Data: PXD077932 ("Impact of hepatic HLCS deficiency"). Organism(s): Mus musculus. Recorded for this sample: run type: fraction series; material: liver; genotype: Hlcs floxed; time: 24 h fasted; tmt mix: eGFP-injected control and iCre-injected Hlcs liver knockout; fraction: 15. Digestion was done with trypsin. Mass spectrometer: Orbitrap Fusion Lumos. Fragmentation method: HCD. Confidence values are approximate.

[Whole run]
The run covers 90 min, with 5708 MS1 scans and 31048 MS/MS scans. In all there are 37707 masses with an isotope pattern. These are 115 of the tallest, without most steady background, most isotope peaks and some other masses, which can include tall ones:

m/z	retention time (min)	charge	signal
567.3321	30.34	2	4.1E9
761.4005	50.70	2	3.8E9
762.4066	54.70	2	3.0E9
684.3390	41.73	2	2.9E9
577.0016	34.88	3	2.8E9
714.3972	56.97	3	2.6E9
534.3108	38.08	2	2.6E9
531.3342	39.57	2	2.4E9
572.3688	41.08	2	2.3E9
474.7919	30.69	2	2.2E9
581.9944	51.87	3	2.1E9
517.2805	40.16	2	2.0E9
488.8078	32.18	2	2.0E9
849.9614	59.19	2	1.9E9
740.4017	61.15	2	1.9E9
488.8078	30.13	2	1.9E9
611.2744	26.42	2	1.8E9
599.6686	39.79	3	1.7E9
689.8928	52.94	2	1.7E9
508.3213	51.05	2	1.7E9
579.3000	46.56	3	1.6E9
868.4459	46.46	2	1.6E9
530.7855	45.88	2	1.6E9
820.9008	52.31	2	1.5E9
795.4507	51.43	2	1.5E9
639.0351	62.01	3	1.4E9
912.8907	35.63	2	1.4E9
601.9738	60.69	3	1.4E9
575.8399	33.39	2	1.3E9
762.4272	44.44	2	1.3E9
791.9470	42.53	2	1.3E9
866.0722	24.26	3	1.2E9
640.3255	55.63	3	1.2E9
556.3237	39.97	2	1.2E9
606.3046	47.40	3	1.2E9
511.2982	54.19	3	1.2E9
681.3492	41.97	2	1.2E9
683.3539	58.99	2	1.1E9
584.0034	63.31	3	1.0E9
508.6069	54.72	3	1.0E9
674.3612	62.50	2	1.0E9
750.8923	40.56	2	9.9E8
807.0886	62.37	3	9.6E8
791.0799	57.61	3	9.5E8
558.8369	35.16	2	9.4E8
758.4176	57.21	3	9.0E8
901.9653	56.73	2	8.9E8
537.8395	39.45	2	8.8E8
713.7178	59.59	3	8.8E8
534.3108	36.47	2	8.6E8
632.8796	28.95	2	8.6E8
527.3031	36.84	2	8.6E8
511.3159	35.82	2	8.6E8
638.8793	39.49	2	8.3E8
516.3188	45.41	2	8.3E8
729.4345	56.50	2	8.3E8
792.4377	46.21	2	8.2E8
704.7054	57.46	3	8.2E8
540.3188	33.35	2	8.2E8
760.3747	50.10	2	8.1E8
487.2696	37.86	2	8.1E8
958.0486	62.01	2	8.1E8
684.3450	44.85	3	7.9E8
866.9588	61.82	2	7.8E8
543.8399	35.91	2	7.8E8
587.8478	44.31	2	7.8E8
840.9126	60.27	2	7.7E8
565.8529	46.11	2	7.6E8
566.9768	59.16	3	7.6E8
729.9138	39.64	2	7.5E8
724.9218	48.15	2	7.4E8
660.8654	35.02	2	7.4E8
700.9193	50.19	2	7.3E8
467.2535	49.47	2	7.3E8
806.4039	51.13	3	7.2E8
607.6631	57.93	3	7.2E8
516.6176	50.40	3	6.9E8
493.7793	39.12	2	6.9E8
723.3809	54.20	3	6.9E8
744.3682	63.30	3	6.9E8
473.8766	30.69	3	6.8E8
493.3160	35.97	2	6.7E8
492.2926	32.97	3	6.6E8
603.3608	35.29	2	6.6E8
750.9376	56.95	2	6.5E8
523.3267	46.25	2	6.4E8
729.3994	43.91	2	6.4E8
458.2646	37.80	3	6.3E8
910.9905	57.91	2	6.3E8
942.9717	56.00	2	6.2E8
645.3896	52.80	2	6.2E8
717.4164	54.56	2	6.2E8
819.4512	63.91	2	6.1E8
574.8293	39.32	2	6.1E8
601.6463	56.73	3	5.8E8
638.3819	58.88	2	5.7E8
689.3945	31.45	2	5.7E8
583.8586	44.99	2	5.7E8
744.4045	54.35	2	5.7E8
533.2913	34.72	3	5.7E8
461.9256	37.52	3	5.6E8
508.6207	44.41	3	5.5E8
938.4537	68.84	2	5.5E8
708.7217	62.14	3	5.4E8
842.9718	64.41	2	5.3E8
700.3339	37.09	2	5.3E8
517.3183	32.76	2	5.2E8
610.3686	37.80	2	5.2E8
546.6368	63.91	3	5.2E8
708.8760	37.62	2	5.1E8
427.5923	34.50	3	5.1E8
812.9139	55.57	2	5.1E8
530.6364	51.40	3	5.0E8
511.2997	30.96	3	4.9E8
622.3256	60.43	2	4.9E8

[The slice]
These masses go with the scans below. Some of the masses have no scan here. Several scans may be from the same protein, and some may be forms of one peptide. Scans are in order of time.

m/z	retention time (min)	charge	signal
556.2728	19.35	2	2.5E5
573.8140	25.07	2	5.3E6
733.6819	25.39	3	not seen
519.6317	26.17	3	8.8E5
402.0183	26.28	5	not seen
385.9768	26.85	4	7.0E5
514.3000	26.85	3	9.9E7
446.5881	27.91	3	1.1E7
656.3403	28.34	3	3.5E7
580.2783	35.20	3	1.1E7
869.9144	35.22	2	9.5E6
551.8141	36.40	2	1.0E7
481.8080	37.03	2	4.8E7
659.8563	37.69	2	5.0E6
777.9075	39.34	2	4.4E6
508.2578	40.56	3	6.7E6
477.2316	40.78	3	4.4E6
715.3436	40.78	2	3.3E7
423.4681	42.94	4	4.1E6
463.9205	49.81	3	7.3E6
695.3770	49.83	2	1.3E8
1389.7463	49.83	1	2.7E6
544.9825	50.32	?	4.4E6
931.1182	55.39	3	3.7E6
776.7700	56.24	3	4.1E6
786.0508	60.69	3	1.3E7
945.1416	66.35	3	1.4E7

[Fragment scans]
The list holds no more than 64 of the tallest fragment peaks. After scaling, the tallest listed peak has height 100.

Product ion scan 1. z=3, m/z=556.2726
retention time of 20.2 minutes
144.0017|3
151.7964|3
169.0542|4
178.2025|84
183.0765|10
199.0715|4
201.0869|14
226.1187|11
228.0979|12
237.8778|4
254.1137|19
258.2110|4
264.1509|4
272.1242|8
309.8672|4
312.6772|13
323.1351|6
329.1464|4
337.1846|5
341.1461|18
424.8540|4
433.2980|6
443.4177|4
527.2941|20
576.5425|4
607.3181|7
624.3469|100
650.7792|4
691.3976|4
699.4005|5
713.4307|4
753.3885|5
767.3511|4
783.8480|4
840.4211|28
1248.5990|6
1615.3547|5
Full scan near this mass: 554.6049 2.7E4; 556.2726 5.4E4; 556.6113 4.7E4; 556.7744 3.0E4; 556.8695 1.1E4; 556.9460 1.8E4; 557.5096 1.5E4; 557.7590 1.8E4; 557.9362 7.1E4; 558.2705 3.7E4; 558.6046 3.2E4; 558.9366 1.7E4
Hits: none found

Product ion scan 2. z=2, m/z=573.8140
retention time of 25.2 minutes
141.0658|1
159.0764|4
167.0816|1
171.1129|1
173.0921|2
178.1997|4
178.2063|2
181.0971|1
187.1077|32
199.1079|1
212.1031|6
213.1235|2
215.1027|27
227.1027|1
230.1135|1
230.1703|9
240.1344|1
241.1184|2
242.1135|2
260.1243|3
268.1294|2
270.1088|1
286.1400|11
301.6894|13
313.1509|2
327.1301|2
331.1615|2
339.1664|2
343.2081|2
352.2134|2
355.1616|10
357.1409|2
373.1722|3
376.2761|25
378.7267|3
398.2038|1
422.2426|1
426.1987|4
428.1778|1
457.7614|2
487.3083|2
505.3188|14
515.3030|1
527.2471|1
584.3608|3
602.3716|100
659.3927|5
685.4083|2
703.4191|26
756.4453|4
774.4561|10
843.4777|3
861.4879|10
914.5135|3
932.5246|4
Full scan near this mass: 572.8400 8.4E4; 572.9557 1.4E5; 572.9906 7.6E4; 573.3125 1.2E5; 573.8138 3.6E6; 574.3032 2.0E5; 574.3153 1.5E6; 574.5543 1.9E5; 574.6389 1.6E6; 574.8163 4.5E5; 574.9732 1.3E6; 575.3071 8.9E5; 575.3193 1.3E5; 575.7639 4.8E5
Hits:
- DVASATPEK(tmt), probability 0.99
Source protein: Polymerase delta-interacting protein 2 (Poldip2, Q91VA6)
Peak identities: y3 (602.3716); a2 (187.1077); b2 (215.1027); y4 (703.4191); y1 (376.2761); y2 (505.3188); b3 (286.1400); y5 (774.4561); b4-H2O (355.1616); y6 (861.4879); whole tag (230.1703); internal-ASA-H2O (212.1031); y7 (932.5246); internal-AS (159.0764); y5-H2O (756.4453); b5-H2O (426.1987); y5-H2O++ (378.7267); y6-H2O (843.4777); y7-H2O (914.5135); b4 (373.1722); internal-SAT (260.1243); y3-H2O (584.3608); internal-ASAT (331.1615); internal-SAT-H2O (242.1135); y4-H2O (685.4083); y4-H2O++ (343.2081); internal-AT (173.0921); y2-H2O (487.3083); b3-H2O (268.1294); y7-H2O++ (457.7614); y4++ (352.2134); internal-VA (171.1129); internal-AS-H2O (141.0658); internal-TP (199.1079); internal-TP-H2O (181.0971); internal-ASA (230.1135); y6-H2O++ (422.2426); b6-H2O (527.2471); internal-PE (227.1027)

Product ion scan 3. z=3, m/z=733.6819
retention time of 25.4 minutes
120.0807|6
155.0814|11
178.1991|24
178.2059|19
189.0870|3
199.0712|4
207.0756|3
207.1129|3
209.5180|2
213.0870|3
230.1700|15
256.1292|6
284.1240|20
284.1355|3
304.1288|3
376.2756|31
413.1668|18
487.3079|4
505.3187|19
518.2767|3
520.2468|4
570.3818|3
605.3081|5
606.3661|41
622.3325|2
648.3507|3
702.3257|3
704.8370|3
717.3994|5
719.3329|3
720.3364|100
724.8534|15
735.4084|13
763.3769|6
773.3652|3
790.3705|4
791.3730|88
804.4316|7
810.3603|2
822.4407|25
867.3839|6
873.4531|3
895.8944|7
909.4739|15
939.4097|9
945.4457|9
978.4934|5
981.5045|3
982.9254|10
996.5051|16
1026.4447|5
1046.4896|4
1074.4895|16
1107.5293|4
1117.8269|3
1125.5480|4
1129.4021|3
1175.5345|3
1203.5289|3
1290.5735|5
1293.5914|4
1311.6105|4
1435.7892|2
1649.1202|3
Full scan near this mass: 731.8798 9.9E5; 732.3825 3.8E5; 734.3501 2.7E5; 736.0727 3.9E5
Hits:
- (tmt)-SNSSDAPGEESSSETEK(tmt), probability 0.99
Source protein: Nucleolar RNA helicase 2 (Ddx21, Q9JIK5)
Peak identities: b5 (720.3364); b6 (791.3730); y3 (606.3661); y1 (376.2756); y5 (822.4407); internal-DAP (284.1240); y2 (505.3187); internal-PGEE (413.1668); b9 (1074.4895); y7 (996.5051); y6 (909.4739); whole tag (230.1700); y4 (735.4084); internal-PG (155.0814); b8 (945.4457); y5-H2O (804.4316); a6 (763.3769); b4 (605.3081); y4-H2O (717.3994); b11 (1290.5735); y7-H2O (978.4934); a9 (1046.4896); y2-H2O (487.3079); y10-H2O (1293.5914); y10 (1311.6105); y8 (1125.5480); y8-H2O (1107.5293); b6-H2O (773.3652); a10 (1175.5345); b10 (1203.5289); b3 (518.2767); b5-H2O (702.3257); y11++ (704.8370)

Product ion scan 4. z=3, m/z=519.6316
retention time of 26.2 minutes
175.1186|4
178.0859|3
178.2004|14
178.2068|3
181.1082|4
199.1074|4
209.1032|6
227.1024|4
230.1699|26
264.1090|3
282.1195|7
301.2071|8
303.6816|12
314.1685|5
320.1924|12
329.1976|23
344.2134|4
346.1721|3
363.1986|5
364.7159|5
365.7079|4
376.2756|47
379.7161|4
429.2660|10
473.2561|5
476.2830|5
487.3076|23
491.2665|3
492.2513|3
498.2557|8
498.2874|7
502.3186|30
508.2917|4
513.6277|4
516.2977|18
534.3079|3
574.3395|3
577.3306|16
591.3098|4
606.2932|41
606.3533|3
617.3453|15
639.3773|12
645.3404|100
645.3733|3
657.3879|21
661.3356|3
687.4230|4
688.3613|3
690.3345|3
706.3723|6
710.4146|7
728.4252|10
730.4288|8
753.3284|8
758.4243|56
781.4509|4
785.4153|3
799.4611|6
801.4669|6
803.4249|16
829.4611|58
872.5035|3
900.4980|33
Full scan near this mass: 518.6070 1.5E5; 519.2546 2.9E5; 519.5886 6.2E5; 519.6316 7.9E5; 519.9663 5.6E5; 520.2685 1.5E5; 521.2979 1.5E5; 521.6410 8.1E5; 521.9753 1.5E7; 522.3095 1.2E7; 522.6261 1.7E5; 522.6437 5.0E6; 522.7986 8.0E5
Hits:
- (tmt)-AQSELAAH(ox)QK(tmt), probability 0.75
Source protein: Proteasome subunit alpha type-1 (Psma1, Q9R1P4), if the peptide is right
Peak identities: b4 (645.3404); b6 (829.4611); b5 (758.4243); y1 (376.2756); b7 (900.4980); whole tag (230.1699); y2-NH3 (487.3076); y3++ (329.1976); y3 (657.3879); b3 (516.2977); a4 (617.3453); y3-H2O (639.3773); b2 (429.2660); y4 (728.4252); a5 (730.4288); b1 (301.2071); b3-H2O (498.2874); y4-H2O (710.4146); internal-H(ox)Q (282.1195); y5 (799.4611); a6 (801.4669); internal-ELA (314.1685); y4++ (364.7159); b9++ (591.3098); precursor-H2O+++ (513.6277); a7 (872.5035)

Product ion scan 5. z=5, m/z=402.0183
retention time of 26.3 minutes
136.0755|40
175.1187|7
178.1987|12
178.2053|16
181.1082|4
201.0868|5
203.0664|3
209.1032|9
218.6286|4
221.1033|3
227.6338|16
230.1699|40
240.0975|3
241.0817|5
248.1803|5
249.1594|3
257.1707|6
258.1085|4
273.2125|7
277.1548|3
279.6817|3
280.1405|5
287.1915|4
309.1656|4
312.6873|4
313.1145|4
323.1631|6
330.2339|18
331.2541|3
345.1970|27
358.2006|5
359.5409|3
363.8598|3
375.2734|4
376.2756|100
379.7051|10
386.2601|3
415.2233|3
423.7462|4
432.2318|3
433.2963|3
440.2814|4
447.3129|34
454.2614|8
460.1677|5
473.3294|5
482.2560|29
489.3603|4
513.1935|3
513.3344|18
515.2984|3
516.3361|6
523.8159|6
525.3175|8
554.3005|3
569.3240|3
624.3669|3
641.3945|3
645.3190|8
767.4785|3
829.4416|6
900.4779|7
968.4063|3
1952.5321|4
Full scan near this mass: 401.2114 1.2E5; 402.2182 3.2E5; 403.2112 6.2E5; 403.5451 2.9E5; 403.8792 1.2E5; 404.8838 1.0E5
Hits:
- (tmt)-DHYLAAHAEQQHK(tmt), probability 0.99
Source protein: Cyclin-T2 (Ccnt2, Q7TQK0)
Peak identities: y1 (376.2756); imm Y (136.0755); whole tag (230.1699); b2 (482.2560); b1 (345.1970); y2 (513.3344); b4++ (379.7051); internal-AH (209.1032); a2 (454.2614); b3 (645.3190); b6 (900.4779); b5 (829.4416); b3++ (323.1631); y2++ (257.1707); internal-AE (201.0868); internal-AAH (280.1405); internal-AH-CO (181.1082); y3-NH3++ (312.6873); internal-EQ (258.1085); internal-YL-CO (249.1594); b5++ (415.2233); y3-NH3 (624.3669); internal-YL (277.1548); y3 (641.3945); internal-EQ-H2O (240.0975)

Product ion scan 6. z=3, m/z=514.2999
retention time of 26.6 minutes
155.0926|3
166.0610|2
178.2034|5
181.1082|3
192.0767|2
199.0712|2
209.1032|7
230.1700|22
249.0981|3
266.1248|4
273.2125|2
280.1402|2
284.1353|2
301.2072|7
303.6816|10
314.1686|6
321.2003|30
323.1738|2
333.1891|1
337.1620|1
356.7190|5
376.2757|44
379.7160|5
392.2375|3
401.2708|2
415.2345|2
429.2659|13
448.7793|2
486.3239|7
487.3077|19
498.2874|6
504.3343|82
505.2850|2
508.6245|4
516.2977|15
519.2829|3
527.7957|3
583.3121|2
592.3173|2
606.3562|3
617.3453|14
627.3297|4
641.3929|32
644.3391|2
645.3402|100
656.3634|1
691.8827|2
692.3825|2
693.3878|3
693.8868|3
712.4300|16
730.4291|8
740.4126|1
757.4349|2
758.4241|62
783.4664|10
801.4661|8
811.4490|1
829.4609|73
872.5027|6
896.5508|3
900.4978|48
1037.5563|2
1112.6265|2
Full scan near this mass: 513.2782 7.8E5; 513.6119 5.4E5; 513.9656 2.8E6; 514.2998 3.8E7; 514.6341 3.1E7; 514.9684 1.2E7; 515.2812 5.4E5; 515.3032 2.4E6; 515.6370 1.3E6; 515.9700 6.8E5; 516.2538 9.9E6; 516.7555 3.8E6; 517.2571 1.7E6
Hits:
- (tmt)-AQSELAAHQK(tmt), probability 0.99
Source protein: Proteasome subunit alpha type-1 (Psma1, Q9R1P4)
Peak identities: b4 (645.3402); y2 (504.3343); b6 (829.4609); b5 (758.4241); b7 (900.4978); y1 (376.2757); y3 (641.3929); y3++ (321.2003); whole tag (230.1700); y2-NH3 (487.3077); y4 (712.4300); b3 (516.2977); a4 (617.3453); b2 (429.2659); y5 (783.4664); a5 (730.4291); a6 (801.4661); y2-H2O (486.3239); internal-AH (209.1032); b1 (301.2072); b3-H2O (498.2874); internal-ELA (314.1686); a7 (872.5027); y4++ (356.7190); internal-HQ (266.1248); precursor-NH3+++ (508.6245); b4-H2O (627.3297); internal-AH-CO (181.1082); y6 (896.5508); y5++ (392.2375); b8++ (519.2829); a1 (273.2125); y8 (1112.6265); y6++ (448.7793); b8 (1037.5563); b9++ (583.3121); internal-AAH (280.1402); a2 (401.2708); b5-H2O (740.4126); b6-H2O (811.4490); internal-AHQ (337.1620)

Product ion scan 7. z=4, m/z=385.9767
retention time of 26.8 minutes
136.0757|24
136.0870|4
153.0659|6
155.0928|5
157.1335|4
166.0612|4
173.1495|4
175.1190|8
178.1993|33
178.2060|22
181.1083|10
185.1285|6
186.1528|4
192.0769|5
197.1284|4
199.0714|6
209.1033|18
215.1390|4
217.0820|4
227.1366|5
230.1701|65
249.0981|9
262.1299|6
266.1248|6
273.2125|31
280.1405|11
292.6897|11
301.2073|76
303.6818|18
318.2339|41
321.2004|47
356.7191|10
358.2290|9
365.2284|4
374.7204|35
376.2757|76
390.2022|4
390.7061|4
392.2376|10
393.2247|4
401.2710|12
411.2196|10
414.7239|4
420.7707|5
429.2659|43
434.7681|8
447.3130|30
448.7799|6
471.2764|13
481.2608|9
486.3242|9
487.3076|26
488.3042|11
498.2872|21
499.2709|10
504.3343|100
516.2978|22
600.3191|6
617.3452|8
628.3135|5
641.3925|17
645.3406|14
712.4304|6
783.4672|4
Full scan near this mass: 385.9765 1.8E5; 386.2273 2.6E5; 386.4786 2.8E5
The same neutral mass as scan 6, in a different charge state and at about the same time. Recurring here: that scan's y2, y3, y3++, y4, y4++, y5, y5++ and y6++.
Hits:
- (tmt)-AQSELAAHQK(tmt), probability 0.99
Source protein: Proteasome subunit alpha type-1 (Psma1, Q9R1P4)
Peak identities: y2 (504.3343); b1 (301.2073); y1 (376.2757); whole tag (230.1701); y3++ (321.2004); b2 (429.2659); a1 (273.2125); y2-NH3 (487.3076); b3 (516.2978); b3-H2O (498.2872); internal-AH (209.1033); y3 (641.3925); b4 (645.3406); a2 (401.2710); internal-AAH (280.1405); a3 (488.3042); y4++ (356.7191); y5++ (392.2376); internal-AH-CO (181.1083); b3-NH3 (499.2709); y2-H2O (486.3242); a4 (617.3452); internal-HQ (266.1248); y4 (712.4304); internal-LA (185.1285); y6++ (448.7799); internal-SE-H2O (199.0714); b4-NH3 (628.3135); internal-SE (217.0820); y5 (783.4672); internal-LA-CO (157.1335); internal-LAAH (393.2247)

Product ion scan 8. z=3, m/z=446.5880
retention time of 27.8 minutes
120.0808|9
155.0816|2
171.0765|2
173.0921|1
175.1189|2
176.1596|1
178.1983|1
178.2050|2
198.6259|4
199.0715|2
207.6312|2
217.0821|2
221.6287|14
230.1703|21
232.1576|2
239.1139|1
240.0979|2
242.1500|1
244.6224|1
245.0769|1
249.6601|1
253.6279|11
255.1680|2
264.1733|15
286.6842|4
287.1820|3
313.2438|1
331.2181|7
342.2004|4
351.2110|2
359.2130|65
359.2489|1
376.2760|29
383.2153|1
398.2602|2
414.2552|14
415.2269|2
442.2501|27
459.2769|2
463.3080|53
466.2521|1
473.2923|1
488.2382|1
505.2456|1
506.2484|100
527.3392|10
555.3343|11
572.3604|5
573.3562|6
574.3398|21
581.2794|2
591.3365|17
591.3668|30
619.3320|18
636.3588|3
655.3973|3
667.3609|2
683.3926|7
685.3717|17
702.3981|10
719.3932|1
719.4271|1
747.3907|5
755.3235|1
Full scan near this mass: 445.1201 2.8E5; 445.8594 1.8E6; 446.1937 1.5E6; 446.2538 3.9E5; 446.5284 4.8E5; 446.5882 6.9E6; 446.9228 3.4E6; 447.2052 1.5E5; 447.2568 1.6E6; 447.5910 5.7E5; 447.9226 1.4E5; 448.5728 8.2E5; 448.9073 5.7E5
Hits:
- (tmt)-EM(ox)LQQSK(tmt), probability 0.99
Source protein: Heat shock protein HSP 90-beta (Hsp90ab1, P11499) (or a close relative)
Peak identities: b2 (506.2484); b1 (359.2130); y2 (463.3080); y3 (591.3668); y1 (376.2760); b2-CH4SO (442.2501); whole tag (230.1703); y3-NH3 (574.3398); b3 (619.3320); a3 (591.3365); b3-CH4SO (555.3343); y4-NH3 (702.3981); b4-CH4SO (683.3926); a1 (331.2181); y3-H2O (573.3562); b4 (747.3907); y3-H2O++ (287.1820); y4-H2O++ (351.2110); y2++ (232.1576); internal-LQ (242.1500); b2-H2O (488.2382); y1-NH3 (359.2489); a4 (719.3932); y4 (719.4271)

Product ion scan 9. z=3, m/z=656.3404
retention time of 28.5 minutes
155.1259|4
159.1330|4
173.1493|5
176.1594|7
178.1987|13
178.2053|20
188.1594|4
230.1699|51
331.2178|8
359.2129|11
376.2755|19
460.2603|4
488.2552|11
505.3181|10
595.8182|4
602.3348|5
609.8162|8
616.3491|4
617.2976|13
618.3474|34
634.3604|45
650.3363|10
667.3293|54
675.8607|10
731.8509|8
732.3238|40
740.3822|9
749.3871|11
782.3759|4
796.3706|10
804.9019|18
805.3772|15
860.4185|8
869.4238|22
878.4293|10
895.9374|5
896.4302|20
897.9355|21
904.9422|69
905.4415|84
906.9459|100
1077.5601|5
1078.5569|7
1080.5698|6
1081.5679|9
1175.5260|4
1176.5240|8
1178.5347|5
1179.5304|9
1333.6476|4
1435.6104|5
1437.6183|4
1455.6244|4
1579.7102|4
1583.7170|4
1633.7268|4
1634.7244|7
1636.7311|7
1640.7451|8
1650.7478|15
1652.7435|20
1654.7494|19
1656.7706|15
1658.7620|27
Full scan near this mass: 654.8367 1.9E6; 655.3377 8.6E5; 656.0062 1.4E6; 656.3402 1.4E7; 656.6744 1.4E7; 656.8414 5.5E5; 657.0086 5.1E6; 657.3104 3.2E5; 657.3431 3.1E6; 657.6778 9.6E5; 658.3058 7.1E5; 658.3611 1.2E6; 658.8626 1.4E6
Hits:
- (tmt)-EEEDK(tmt)EDEEK(tmt), probability 0.99
Source protein: Heat shock protein HSP 90-beta (Hsp90ab1, P11499)
Peak identities: b7++ (667.3293); whole tag (230.1699); y3 (634.3604); b4 (732.3238); y6++ (618.3474); y1 (376.2755); y9++ (804.9019); b3 (617.2976); y4 (749.3871); b1 (359.2129); b2 (488.2552); precursor-H2O+++ (650.3363); y7++ (675.8607); y2 (505.3181); b9++ (796.3706); y5 (878.4293); y8++ (740.3822); b6++ (609.8162); a1 (331.2178); b8++ (731.8509); y5-H2O (860.4185); internal-EDK(tmt) (602.3348); b7 (1333.6476); y3-H2O (616.3491); a2 (460.2603)

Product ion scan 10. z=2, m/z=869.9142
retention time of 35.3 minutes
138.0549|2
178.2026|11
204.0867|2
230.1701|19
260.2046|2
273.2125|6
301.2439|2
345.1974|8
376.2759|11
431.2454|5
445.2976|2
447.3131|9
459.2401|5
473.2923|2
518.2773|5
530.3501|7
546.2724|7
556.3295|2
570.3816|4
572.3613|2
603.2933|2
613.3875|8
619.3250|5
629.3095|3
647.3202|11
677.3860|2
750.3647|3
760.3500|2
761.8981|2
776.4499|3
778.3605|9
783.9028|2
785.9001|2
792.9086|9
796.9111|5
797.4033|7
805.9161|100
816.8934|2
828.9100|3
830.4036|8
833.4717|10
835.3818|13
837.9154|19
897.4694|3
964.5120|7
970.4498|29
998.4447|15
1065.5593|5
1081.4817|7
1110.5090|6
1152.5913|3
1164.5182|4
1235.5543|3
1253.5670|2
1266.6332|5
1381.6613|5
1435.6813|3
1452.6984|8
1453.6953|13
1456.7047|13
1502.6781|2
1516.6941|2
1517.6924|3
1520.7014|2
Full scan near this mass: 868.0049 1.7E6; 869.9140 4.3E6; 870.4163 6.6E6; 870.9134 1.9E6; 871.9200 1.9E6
Hits:
- (tmt)-DNSTMGYM(ox)M(ox)AK(tmt), probability 0.99
Source protein: Heat shock protein HSP 90-beta (Hsp90ab1, P11499)
Peak identities: a7 (970.4498); whole tag (230.1701); precursor-CH4SO++ (837.9154); b7 (998.4447); b6 (835.3818); y1 (376.2759); b4 (647.3202); b5 (778.3605); y2 (447.3131); b1 (345.1974); b8-CH4SO (1081.4817); y3-CH4SO (530.3501); b3 (546.2724); a4 (619.3250); b2 (459.2401); a2 (431.2454); a3 (518.2773); a5 (750.3647); y6-CH4SO (897.4694); b4-H2O (629.3095); b5-H2O (760.3500); y4-CH4SO (677.3860)

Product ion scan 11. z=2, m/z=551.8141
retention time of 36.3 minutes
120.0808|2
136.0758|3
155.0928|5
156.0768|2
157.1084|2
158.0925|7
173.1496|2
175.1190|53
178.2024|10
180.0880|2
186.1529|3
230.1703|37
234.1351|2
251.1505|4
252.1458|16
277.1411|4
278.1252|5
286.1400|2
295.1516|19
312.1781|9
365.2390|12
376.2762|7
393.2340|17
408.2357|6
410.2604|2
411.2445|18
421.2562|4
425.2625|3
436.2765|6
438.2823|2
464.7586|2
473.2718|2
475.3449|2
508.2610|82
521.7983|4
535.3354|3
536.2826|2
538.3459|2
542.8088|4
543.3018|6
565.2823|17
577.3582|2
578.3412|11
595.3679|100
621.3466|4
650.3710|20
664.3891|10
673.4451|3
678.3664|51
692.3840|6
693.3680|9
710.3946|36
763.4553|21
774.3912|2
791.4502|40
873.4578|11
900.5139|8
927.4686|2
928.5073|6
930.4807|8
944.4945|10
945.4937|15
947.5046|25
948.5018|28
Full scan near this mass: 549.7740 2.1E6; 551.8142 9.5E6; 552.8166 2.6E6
Hits:
- (tmt)-YN(deam)GLIHR, probability 0.99
Source protein: Large ribosomal subunit protein eL28 (Rpl28, P41105)
Peak identities: y5 (595.3679); b2 (508.2610); y1 (175.1190); b4 (678.3664); b5 (791.4502); whole tag (230.1703); y6 (710.3946); a5 (763.4553); a4 (650.3710); y2-NH3 (295.1516); b1 (393.2340); b3 (565.2823); a1 (365.2390); y5-NH3 (578.3412); y6-NH3 (693.3680); y2 (312.1781); a6 (900.5139); y1-NH3 (158.0925); b6 (928.5073); y3-NH3 (408.2357); precursor-NH3++ (543.3018); internal-GLIH (421.2562); internal-IH (251.1505); precursor-H2O++ (542.8088); imm Y (136.0758); y3 (425.2625); y1-H2O (157.1084); internal-N(deam)GL (286.1400); b6++ (464.7586); y4 (538.3459)

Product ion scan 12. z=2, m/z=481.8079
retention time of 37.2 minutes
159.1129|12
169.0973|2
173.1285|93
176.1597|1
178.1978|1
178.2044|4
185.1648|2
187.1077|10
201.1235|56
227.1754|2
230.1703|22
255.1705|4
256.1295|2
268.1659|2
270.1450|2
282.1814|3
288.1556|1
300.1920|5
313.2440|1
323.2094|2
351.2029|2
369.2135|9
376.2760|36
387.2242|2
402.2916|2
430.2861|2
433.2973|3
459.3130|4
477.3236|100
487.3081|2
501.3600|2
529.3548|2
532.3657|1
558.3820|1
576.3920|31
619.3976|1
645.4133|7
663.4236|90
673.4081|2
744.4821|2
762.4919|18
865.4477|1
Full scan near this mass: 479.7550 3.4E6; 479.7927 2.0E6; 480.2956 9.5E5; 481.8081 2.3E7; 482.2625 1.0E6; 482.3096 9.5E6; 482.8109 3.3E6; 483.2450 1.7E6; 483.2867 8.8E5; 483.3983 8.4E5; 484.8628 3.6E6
Hits:
- SLVSVTK(tmt), probability 0.99
Source protein: Heat shock protein HSP 90-beta (Hsp90ab1, P11499)
Peak identities: y2 (477.3236); a2 (173.1285); y4 (663.4236); b2 (201.1235); y1 (376.2760); y3 (576.3920); whole tag (230.1703); y5 (762.4919); internal-VS-CO (159.1129); internal-VS (187.1077); b4-H2O (369.2135); y4-H2O (645.4133); b3 (300.1920); y2-H2O (459.3130); b3-H2O (282.1814); internal-VS-H2O (169.0973); y4-H2O++ (323.2094); y5-H2O (744.4821); internal-SVT-H2O (270.1450); b4 (387.2242); internal-SVT (288.1556); y3-H2O (558.3820)

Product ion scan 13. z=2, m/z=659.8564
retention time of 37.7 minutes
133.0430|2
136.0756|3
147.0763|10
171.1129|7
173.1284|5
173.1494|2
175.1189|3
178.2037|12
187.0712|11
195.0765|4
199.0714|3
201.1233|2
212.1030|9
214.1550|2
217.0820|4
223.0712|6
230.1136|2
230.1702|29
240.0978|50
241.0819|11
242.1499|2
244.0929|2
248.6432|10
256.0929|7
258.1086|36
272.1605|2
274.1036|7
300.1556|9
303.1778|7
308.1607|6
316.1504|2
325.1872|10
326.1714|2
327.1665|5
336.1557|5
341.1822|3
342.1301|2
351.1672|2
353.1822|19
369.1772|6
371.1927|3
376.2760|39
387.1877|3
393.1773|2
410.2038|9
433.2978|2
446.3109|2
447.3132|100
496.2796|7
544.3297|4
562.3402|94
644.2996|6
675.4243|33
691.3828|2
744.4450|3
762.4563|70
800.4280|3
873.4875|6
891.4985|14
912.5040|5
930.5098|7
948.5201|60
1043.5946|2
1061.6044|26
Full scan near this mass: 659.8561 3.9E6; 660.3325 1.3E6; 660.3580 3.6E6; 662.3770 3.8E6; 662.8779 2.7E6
Hits:
- EQLGESIDAK(tmt), probability 0.99
Source protein: Nucleolar RNA helicase 2 (Ddx21, Q9JIK5)
Peak identities: y2 (447.3132); y3 (562.3402); y5 (762.4563); y7 (948.5201); b2-H2O (240.0978); y1 (376.2760); b2 (258.1086); y4 (675.4243); whole tag (230.1702); y8 (1061.6044); b3-H2O (353.1822); y6 (891.4985); b2-NH3 (241.0819); internal-GE (187.0712); b4-H2O (410.2038); internal-LGE (300.1556); internal-GES (274.1036); internal-LG (171.1129); y7-H2O (930.5098); internal-GES-H2O (256.0929); y6-H2O (873.4875); internal-SI-CO (173.1284); internal-ES (217.0820); y3-H2O (544.3297); internal-LGES (387.1877); y5-H2O (744.4450); b3 (371.1927); internal-ES-H2O (199.0714); a2 (230.1136); internal-QL-CO (214.1550); internal-QL (242.1499); y8-H2O (1043.5946); internal-SID (316.1504); internal-SI (201.1233)

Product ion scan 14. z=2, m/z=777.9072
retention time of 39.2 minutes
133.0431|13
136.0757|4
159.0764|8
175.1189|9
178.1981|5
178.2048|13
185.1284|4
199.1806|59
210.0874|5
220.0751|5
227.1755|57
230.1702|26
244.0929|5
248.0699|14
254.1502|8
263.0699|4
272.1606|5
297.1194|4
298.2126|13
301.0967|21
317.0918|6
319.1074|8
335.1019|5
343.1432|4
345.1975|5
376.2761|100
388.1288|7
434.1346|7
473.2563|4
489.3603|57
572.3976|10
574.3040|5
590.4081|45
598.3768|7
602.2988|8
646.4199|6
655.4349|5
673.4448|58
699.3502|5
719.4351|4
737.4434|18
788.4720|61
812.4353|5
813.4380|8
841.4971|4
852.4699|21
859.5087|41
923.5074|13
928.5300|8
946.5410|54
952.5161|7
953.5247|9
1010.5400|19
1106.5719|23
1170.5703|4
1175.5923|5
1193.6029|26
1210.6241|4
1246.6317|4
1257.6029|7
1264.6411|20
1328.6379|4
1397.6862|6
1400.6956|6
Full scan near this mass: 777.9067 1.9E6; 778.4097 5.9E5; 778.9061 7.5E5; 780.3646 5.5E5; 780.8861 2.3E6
Hits:
- LLASC(cam)SADM(ox)TIK(tmt), probability 0.99
Source protein: Platelet-activating factor acetylhydrolase IB subunit beta (Pafah1b1, P63005)
Peak identities: y1 (376.2761); y5-CH4SO (788.4720); a2 (199.1806); y4-CH4SO (673.4448); y2 (489.3603); b2 (227.1755); y7-CH4SO (946.5410); y3 (590.4081); y6-CH4SO (859.5087); whole tag (230.1702); y9-CH4SO (1193.6029); y8-CH4SO (1106.5719); y5 (852.4699); internal-ASC(cam)-H2O (301.0967); y10-CH4SO (1264.6411); y7 (1010.5400); y4 (737.4434); internal-SC(cam) (248.0699); b3 (298.2126); y6 (923.5074); imm C(cam) (133.0431); y3-H2O (572.3976); internal-AS (159.0764); internal-LAS-H2O (254.1502); internal-ASC(cam) (319.1074); y9 (1257.6029); internal-C(cam)SAD (434.1346); internal-SC(cam)S-H2O (317.0918); internal-SC(cam)-CO (220.0751); internal-LAS (272.1606); internal-SC(cam)S (335.1019); y4-H2O (719.4351); internal-DM(ox) (263.0699); y8 (1170.5703); internal-LA (185.1284); y10 (1328.6379)

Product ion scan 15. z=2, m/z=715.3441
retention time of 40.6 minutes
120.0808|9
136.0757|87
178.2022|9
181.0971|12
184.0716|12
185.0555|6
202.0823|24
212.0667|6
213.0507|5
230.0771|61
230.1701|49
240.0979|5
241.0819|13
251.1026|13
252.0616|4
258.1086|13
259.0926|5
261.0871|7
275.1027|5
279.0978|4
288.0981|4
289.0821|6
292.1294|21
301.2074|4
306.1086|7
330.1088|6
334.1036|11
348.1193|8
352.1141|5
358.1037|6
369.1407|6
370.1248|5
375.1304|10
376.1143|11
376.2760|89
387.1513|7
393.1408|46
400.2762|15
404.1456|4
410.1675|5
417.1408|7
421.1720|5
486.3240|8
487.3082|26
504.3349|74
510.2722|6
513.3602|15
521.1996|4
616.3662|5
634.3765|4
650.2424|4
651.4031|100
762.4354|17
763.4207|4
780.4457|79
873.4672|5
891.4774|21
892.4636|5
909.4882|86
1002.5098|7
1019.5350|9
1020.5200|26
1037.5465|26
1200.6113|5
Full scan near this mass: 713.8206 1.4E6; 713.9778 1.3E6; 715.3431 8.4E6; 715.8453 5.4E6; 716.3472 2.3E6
Hits:
- NDYQEEFQK(tmt), probability 0.99
Source protein: Aminopeptidase B (Rnpep, Q8VCT3)
Peak identities: y3 (651.4031); y1 (376.2760); imm Y (136.0757); y5 (909.4882); y4 (780.4457); y2 (504.3349); b2 (230.0771); whole tag (230.1701); b3 (393.1408); y6-NH3 (1020.5200); y2-NH3 (487.3082); y6 (1037.5465); a2 (202.0823); y5-H2O (891.4774); internal-YQ (292.1294); y4-H2O (762.4354); internal-EE-H2O (241.0819); internal-QE (258.1086); internal-DY-CO (251.1026); b3-NH3 (376.1143); b3-H2O (375.1304); imm F (120.0808); y6-H2O (1019.5350); y2-H2O (486.3240); internal-QEE (387.1513); y6-H2O++ (510.2722); internal-QEE-H2O (369.1407); b2-H2O (212.0667); internal-YQE (421.1720); internal-EE (259.0926); y7 (1200.6113); b2-NH3 (213.0507); internal-QE-H2O (240.0979); y5-NH3 (892.4636); internal-DY (279.0978); y3-NH3 (634.3765); b5 (650.2424); b4 (521.1996); y4-NH3 (763.4207)

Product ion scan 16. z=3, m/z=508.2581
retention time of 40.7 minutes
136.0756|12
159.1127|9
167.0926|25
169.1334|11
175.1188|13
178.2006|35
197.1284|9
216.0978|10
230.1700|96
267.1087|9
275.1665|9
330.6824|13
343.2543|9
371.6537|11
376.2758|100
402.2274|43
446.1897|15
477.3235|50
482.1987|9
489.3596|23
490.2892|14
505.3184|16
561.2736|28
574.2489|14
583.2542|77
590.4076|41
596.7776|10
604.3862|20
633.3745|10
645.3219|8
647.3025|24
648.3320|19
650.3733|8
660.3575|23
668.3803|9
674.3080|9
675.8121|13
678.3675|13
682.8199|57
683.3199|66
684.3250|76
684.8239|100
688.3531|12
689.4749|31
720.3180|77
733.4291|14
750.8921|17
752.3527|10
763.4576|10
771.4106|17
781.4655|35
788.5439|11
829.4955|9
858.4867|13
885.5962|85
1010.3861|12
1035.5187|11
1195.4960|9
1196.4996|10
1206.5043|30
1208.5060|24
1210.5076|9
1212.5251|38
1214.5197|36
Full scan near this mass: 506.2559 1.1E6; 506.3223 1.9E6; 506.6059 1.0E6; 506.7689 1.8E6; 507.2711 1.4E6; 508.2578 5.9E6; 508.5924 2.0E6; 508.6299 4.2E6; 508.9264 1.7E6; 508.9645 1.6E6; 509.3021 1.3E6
Hits:
- (tmt)-LM(ox)M(ox)DPLSGQNR, probability 0.30
Source protein: Heterogeneous nuclear ribonucleoprotein Q (Hnrnpr, Q8VHM5), if the peptide is right
Peak identities: whole tag (230.1700); y5 (561.2736); y7 (771.4106); b2 (490.2892); y1 (175.1188); b4-CH4SO (688.3531); b4 (752.3527); b1 (343.2543)

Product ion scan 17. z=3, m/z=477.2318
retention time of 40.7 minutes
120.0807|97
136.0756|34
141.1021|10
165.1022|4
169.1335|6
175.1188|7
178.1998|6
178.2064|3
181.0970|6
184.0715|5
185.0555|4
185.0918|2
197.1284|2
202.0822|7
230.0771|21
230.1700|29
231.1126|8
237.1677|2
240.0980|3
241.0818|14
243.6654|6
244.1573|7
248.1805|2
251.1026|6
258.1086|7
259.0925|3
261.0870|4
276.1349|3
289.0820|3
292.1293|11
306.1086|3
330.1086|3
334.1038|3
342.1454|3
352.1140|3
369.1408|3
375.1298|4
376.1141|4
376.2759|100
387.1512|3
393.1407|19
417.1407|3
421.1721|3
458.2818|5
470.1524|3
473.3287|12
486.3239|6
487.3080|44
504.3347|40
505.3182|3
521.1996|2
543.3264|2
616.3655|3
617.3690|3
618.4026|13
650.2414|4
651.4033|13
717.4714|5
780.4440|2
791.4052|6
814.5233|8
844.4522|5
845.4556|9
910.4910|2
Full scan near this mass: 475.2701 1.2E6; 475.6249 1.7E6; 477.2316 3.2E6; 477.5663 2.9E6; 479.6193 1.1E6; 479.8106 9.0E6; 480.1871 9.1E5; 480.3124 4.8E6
The same neutral mass as scan 15, in a different charge state and at about the same time. The peaks in common include scan 15's b2, b3, b4, b5, y1, y2, y3 and y4.
Hits:
- NDYQEEFQK(tmt), probability 0.99
Source protein: Aminopeptidase B (Rnpep, Q8VCT3)
Peak identities: y1 (376.2759); imm F (120.0807); y2-NH3 (487.3080); y2 (504.3347); imm Y (136.0756); whole tag (230.1700); b2 (230.0771); b3 (393.1407); internal-EE-H2O (241.0818); y3 (651.4033); internal-YQ (292.1293); internal-QE (258.1086); a2 (202.0822); y2-NH3++ (244.1573); y2-H2O (486.3239); b5 (650.2414); b3-NH3 (376.1141); b3-H2O (375.1298); internal-YQE (421.1721); internal-QEE-H2O (369.1408); internal-EE (259.0925); internal-QEE (387.1512); internal-QE-H2O (240.0980); internal-FQ (276.1349); b4 (521.1996); y4 (780.4440)

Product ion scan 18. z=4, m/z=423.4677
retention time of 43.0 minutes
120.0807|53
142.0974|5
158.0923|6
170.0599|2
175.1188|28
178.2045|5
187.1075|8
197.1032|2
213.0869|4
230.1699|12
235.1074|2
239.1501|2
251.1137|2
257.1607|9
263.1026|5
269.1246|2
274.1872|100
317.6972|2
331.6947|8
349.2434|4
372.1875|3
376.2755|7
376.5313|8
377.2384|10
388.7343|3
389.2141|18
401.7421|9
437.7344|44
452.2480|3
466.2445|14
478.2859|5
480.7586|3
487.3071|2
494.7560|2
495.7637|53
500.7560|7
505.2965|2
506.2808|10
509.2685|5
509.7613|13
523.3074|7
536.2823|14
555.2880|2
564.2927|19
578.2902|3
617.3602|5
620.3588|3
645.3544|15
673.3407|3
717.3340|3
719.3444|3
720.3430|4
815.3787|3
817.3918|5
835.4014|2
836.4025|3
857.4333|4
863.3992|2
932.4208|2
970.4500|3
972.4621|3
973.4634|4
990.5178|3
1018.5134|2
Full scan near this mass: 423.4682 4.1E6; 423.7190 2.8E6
Hits:
- (tmt)-FERPDGSHFDVR, probability 0.99
Source protein: Polymerase delta-interacting protein 2 (Poldip2, Q91VA6)
Peak identities: y2 (274.1872); imm F (120.0807); b5++ (437.7344); y1 (175.1188); y3 (389.2141); b3-NH3 (645.3544); y4 (536.2823); b6++ (466.2445); b7++ (509.7613); whole tag (230.1699); b2 (506.2808); b1 (377.2384); y2-NH3 (257.1607); b3++ (331.6947); b7-H2O++ (500.7560); y1-NH3 (158.0923); y7 (817.3918); a2 (478.2859); internal-FD (263.1026); internal-PD (213.0869); a1 (349.2434); b5-NH3 (857.4333); a7 (990.5178); y3-NH3 (372.1875); b8++ (578.2902); y5 (673.3407); b7 (1018.5134); y8 (932.4208); internal-FD-CO (235.1074)

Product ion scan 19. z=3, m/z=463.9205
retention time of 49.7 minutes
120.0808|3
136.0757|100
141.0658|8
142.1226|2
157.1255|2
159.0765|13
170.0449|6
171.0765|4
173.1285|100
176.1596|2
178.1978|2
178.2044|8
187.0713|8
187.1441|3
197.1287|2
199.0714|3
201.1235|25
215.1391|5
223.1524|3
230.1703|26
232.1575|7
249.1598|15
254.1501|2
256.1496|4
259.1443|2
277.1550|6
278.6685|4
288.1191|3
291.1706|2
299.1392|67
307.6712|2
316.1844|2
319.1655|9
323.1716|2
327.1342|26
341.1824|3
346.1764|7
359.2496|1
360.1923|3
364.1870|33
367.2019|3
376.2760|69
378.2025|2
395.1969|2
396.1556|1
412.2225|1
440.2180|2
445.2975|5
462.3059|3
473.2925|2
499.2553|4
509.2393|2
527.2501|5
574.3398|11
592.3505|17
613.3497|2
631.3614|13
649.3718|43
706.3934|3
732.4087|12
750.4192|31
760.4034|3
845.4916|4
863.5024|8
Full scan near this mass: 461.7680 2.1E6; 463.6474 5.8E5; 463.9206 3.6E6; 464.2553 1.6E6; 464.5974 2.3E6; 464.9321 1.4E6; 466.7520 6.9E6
Hits:
- SIYYITGESK(tmt), probability 0.99
Source protein: Heat shock protein HSP 90-beta (Hsp90ab1, P11499)
Peak identities: a2 (173.1285); imm Y (136.0757); y1 (376.2760); internal-YY-CO (299.1392); y4 (649.3718); b3 (364.1870); y5 (750.4192); whole tag (230.1703); internal-YY (327.1342); b2 (201.1235); y3 (592.3505); internal-IY-CO (249.1598); internal-TG (159.0765); y4-H2O (631.3614); y5-H2O (732.4087); y3-H2O (574.3398); internal-GE (187.0713); internal-TG-H2O (141.0658); y6 (863.5024); y2++ (232.1575); b3-H2O (346.1764); internal-IY (277.1550); internal-IT (215.1391); y2-H2O (445.2975); b4 (527.2501); a4 (499.2553); y6-H2O (845.4916); internal-IT-CO (187.1441); internal-YIT-H2O (360.1923); y2-H2O++ (223.1524); y5-NH3++ (367.2019); internal-TGE (288.1191); b4-H2O (509.2393); internal-YIT (378.2025); y4-H2O++ (316.1844); internal-IYY (440.2180); internal-IT-H2O (197.1287); y1-NH3 (359.2496)

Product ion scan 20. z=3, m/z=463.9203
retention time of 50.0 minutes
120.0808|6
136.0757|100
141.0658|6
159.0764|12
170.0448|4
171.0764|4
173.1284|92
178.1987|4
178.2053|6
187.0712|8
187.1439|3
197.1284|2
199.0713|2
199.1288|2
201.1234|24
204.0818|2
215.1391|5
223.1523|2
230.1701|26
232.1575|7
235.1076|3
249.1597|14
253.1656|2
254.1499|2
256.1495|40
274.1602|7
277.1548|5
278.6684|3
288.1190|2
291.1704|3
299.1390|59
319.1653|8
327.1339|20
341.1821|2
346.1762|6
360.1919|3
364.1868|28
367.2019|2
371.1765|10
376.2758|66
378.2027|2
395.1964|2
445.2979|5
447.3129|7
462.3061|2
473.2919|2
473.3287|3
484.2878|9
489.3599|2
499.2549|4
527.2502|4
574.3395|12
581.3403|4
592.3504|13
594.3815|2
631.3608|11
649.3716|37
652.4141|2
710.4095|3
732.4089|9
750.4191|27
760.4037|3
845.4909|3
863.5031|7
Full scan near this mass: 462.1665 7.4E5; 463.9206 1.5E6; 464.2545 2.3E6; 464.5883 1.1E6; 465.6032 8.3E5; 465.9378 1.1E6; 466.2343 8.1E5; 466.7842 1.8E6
Same precursor as scan 19 and at about the same time. Shared peaks include scan 19's b3, b4, y1, y2++, y3, y4, y5 and y6.
Hits:
- SIYYITGESK(tmt), probability 0.99
Source protein: Heat shock protein HSP 90-beta (Hsp90ab1, P11499)
Peak identities: imm Y (136.0757); a2 (173.1284); y1 (376.2758); internal-YY-CO (299.1390); y4 (649.3716); b3 (364.1868); y5 (750.4191); whole tag (230.1701); b2 (201.1234); internal-YY (327.1339); internal-IY-CO (249.1597); y3 (592.3504); internal-TG (159.0764); y3-H2O (574.3395); y4-H2O (631.3608); y5-H2O (732.4089); internal-GE (187.0712); y6 (863.5031); y2++ (232.1575); internal-TG-H2O (141.0658); b3-H2O (346.1762); internal-IY (277.1548); internal-IT (215.1391); y2-H2O (445.2979); b4 (527.2502); a4 (499.2549); y6-H2O (845.4909); internal-YIT-H2O (360.1919); internal-IT-CO (187.1439); internal-TGE (288.1190); y2-H2O++ (223.1523); internal-YIT (378.2027); y5-NH3++ (367.2019); internal-IT-H2O (197.1284)

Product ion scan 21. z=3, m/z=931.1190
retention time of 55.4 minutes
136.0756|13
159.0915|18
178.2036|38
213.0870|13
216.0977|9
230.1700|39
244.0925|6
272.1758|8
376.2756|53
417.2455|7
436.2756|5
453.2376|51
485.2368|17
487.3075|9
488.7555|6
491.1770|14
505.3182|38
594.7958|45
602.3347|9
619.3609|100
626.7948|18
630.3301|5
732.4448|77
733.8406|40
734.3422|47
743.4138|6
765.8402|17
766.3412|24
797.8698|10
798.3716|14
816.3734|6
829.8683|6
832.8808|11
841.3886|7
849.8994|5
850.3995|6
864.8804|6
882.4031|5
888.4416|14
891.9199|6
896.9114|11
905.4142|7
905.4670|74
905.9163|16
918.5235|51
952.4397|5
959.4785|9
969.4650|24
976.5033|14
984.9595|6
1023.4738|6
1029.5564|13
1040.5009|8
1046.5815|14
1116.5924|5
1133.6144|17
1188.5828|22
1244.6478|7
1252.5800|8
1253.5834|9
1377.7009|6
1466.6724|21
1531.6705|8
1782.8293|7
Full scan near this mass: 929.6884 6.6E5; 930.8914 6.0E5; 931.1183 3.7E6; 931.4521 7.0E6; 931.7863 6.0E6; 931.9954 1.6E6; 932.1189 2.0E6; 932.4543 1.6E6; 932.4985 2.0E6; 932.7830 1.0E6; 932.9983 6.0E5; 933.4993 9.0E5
Hits:
- (tmt)-RYTM(ox)GDAPDYDQSQWLNEK(tmt), probability 0.99
Source protein: Glutathione S-transferase Mu 7 (Gstm7, Q80W21)
Peak identities: y3 (619.3609); y4 (732.4448); b6-CH4SO (905.4670); y1 (376.2756); y5 (918.5235); whole tag (230.1700); y2 (505.3182); b11++ 13C (766.3412); b6 (969.4650); b9-CH4SO (1188.5828); b11-CH4SO (1466.6724); imm W (159.0915); b9++ (626.7948); b11++ (765.8402); b6++ (485.2368); y7 (1133.6144); internal-PDYD (491.1770); y6 (1046.5815); b7-CH4SO (976.5033); internal-PD (213.0870); imm Y (136.0756); y6-NH3 (1029.5564); b9 13C (1253.5834); y3-NH3 (602.3347); internal-QS (216.0977); y2-H2O (487.3075); b7 (1040.5009); b9 (1252.5800); y8-NH3 (1244.6478); internal-DQ (244.0925); b7-NH3 (1023.4738); b12++ (829.8683); b6-NH3 (952.4397); y7-NH3 (1116.5924)

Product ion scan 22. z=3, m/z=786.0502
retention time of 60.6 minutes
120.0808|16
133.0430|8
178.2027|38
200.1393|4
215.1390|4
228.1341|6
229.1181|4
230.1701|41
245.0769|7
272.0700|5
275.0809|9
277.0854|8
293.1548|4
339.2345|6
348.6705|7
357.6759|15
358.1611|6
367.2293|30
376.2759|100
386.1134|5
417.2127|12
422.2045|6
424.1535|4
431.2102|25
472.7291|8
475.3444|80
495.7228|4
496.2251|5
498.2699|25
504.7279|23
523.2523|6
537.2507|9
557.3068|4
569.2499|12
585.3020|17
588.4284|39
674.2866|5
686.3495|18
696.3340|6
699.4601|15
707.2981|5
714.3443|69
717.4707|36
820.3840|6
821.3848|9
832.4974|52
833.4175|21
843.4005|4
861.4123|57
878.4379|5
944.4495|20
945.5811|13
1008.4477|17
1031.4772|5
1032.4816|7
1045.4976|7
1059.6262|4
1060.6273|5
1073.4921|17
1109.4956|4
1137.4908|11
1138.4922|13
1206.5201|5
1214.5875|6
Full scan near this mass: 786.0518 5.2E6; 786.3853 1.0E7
Hits:
- (tmt)-HMSEFM(ox)EC(cam)NLDELVK(tmt), probability 0.99
Source protein: Proteasome subunit alpha type-1 (Psma1, Q9R1P4)
Peak identities: y1 (376.2759); y2 (475.3444); b4 (714.3443); b5 (861.4123); y5 (832.4974); whole tag (230.1701); y3 (588.4284); y4 (717.4707); b1 (367.2293); b5++ (431.2102); b2 (498.2699); b6++ (504.7279); a5 (833.4175); b6-CH4SO (944.4495); a4 (686.3495); b6 (1008.4477); b7-CH4SO (1073.4921); b3 (585.3020); imm F (120.0808); y4-H2O (699.4601); b4++ (357.6759); y6 (945.5811); b7 13C (1138.4922); b7++ (569.2499); b7 (1137.4908); internal-C(cam)N (275.0809); internal-M(ox)E (277.0854); imm C(cam) (133.0430); internal-DE (245.0769); b4-H2O++ (348.6705); b4-H2O (696.3340); a1 (339.2345); b5-H2O++ (422.2045); internal-LDE (358.1611); internal-NL (228.1341); y7 13C (1060.6273); b6-H2O++ 13C (496.2251); a7 (1109.4956); b5-H2O (843.4005); y7 (1059.6262); internal-NL-CO (200.1393); b3++ (293.1548); b6-H2O++ (495.7228); a3 (557.3068); internal-EFM(ox) (424.1535); internal-LD (229.1181)

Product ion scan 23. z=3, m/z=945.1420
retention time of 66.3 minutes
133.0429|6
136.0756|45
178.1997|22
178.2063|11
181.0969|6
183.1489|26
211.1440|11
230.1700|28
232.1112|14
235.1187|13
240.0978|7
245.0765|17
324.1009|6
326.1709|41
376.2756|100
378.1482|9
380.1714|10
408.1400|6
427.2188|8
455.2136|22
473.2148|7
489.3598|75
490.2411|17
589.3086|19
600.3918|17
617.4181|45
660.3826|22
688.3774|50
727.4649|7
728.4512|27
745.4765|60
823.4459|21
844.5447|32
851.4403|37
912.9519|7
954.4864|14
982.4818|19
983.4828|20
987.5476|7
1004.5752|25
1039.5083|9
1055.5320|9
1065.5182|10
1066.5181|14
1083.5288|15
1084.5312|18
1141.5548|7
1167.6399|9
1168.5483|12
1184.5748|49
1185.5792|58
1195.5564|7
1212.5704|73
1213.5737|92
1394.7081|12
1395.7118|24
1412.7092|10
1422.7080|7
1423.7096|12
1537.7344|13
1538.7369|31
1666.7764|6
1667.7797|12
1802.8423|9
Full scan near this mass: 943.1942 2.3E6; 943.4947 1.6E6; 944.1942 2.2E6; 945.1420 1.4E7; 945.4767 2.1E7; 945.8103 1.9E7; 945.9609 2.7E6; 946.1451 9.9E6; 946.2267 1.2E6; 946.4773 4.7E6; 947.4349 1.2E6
Hits:
- RGFEVVYMTEPIDEYC(cam)VQQLK(tmt), probability 0.99
Source protein: Heat shock protein HSP 90-beta (Hsp90ab1, P11499)
Peak identities: y1 (376.2756); b10 13C (1213.5737); y2 (489.3598); b10 (1212.5704); y4 (745.4765); a10 13C (1185.5792); b6 (688.3774); a10 (1184.5748); imm Y (136.0756); y3 (617.4181); internal-PID (326.1709); b7 (851.4403); y5 (844.5447); whole tag (230.1700); y4-NH3 (728.4512); internal-PI-CO (183.1489); y6 (1004.5752); a6 (660.3826); internal-EPID (455.2136); a7 (823.4459); y14-NH3++ (983.4828); b5 (589.3086); b8 (982.4818); b9 13C (1084.5312); y3-NH3 (600.3918); internal-DE (245.0765); b4 (490.2411); b9 (1083.5288); a8 (954.4864); b13 (1537.7344); a12 (1394.7081); internal-PI (211.1440); b9-H2O (1065.5182); y7 (1167.6399); a9 (1055.5320); b4-NH3 (473.2148); b12 (1422.7080); y4-H2O (727.4649); y6-NH3 (987.5476); internal-DEY (408.1400); imm C(cam) (133.0429); internal-YC(cam) (324.1009); b14 (1666.7764)

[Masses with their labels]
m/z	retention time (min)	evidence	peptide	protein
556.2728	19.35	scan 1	unlabelled	-
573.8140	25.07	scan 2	DVASATPEK(tmt)	Poldip2
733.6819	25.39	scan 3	(tmt)-SNSSDAPGEESSSETEK(tmt)	Ddx21
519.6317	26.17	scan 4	(tmt)-AQSELAAH(ox)QK(tmt) (uncertain)	Psma1, if the peptide is right
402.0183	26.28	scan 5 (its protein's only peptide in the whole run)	(tmt)-DHYLAAHAEQQHK(tmt)	Ccnt2 (rests on one peptide)
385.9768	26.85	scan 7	(tmt)-AQSELAAHQK(tmt)	Psma1
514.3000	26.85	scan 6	(tmt)-AQSELAAHQK(tmt)	Psma1
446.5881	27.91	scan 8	(tmt)-EM(ox)LQQSK(tmt)	Hsp90ab1 (or a close relative)
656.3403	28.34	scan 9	(tmt)-EEEDK(tmt)EDEEK(tmt)	Hsp90ab1
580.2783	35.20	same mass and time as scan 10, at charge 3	(tmt)-DNSTMGYM(ox)M(ox)AK(tmt)	Hsp90ab1
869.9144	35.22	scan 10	(tmt)-DNSTMGYM(ox)M(ox)AK(tmt)	Hsp90ab1
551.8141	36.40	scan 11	(tmt)-YN(deam)GLIHR	Rpl28
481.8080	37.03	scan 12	SLVSVTK(tmt)	Hsp90ab1
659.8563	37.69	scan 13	EQLGESIDAK(tmt)	Ddx21
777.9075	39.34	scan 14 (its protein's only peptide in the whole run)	LLASC(cam)SADM(ox)TIK(tmt)	Pafah1b1 (rests on one peptide)
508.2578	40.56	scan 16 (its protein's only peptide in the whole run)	(tmt)-LM(ox)M(ox)DPLSGQNR (only a guess)	Hnrnpr, if the peptide is right (rests on one peptide)
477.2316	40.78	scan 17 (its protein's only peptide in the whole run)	NDYQEEFQK(tmt)	Rnpep (rests on one peptide)
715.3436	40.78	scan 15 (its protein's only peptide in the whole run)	NDYQEEFQK(tmt)	Rnpep (rests on one peptide)
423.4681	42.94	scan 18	(tmt)-FERPDGSHFDVR	Poldip2
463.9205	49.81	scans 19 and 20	SIYYITGESK(tmt)	Hsp90ab1
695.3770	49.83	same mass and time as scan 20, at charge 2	SIYYITGESK(tmt)	Hsp90ab1
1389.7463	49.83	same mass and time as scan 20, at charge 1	SIYYITGESK(tmt)	Hsp90ab1
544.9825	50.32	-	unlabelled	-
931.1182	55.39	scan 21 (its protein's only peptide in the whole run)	(tmt)-RYTM(ox)GDAPDYDQSQWLNEK(tmt)	Gstm7 (rests on one peptide)
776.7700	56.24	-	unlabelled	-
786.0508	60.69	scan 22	(tmt)-HMSEFM(ox)EC(cam)NLDELVK(tmt)	Psma1
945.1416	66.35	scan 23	RGFEVVYMTEPIDEYC(cam)VQQLK(tmt)	Hsp90ab1

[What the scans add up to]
- Scans 2 and 18: 2 peptides of Polymerase delta-interacting protein 2 (Poldip2, Q91VA6). These scans cover residues 106-114 and 336-347 of its 368 residues.
- Scans 3 and 13: 2 peptides of Nucleolar RNA helicase 2 (Ddx21, Q9JIK5). These scans cover residues 233-249 and 731-740 of its 851 residues.
- Scans 6, 7 and 22: 2 peptides of Proteasome subunit alpha type-1 (Psma1, Q9R1P4). These scans cover residues 52-61 and 175-189 of its 263 residues. Scan 4 may belong here too.
- Scans 8, 9, 10, 12, 19, 20 and 23: 6 peptides of Heat shock protein HSP 90-beta (Hsp90ab1, P11499). These scans cover residues 238-247, 393-399, 482-491, 506-526, 532-538 and 613-623 of its 724 residues. 1 of the peptides could also come from a close relative.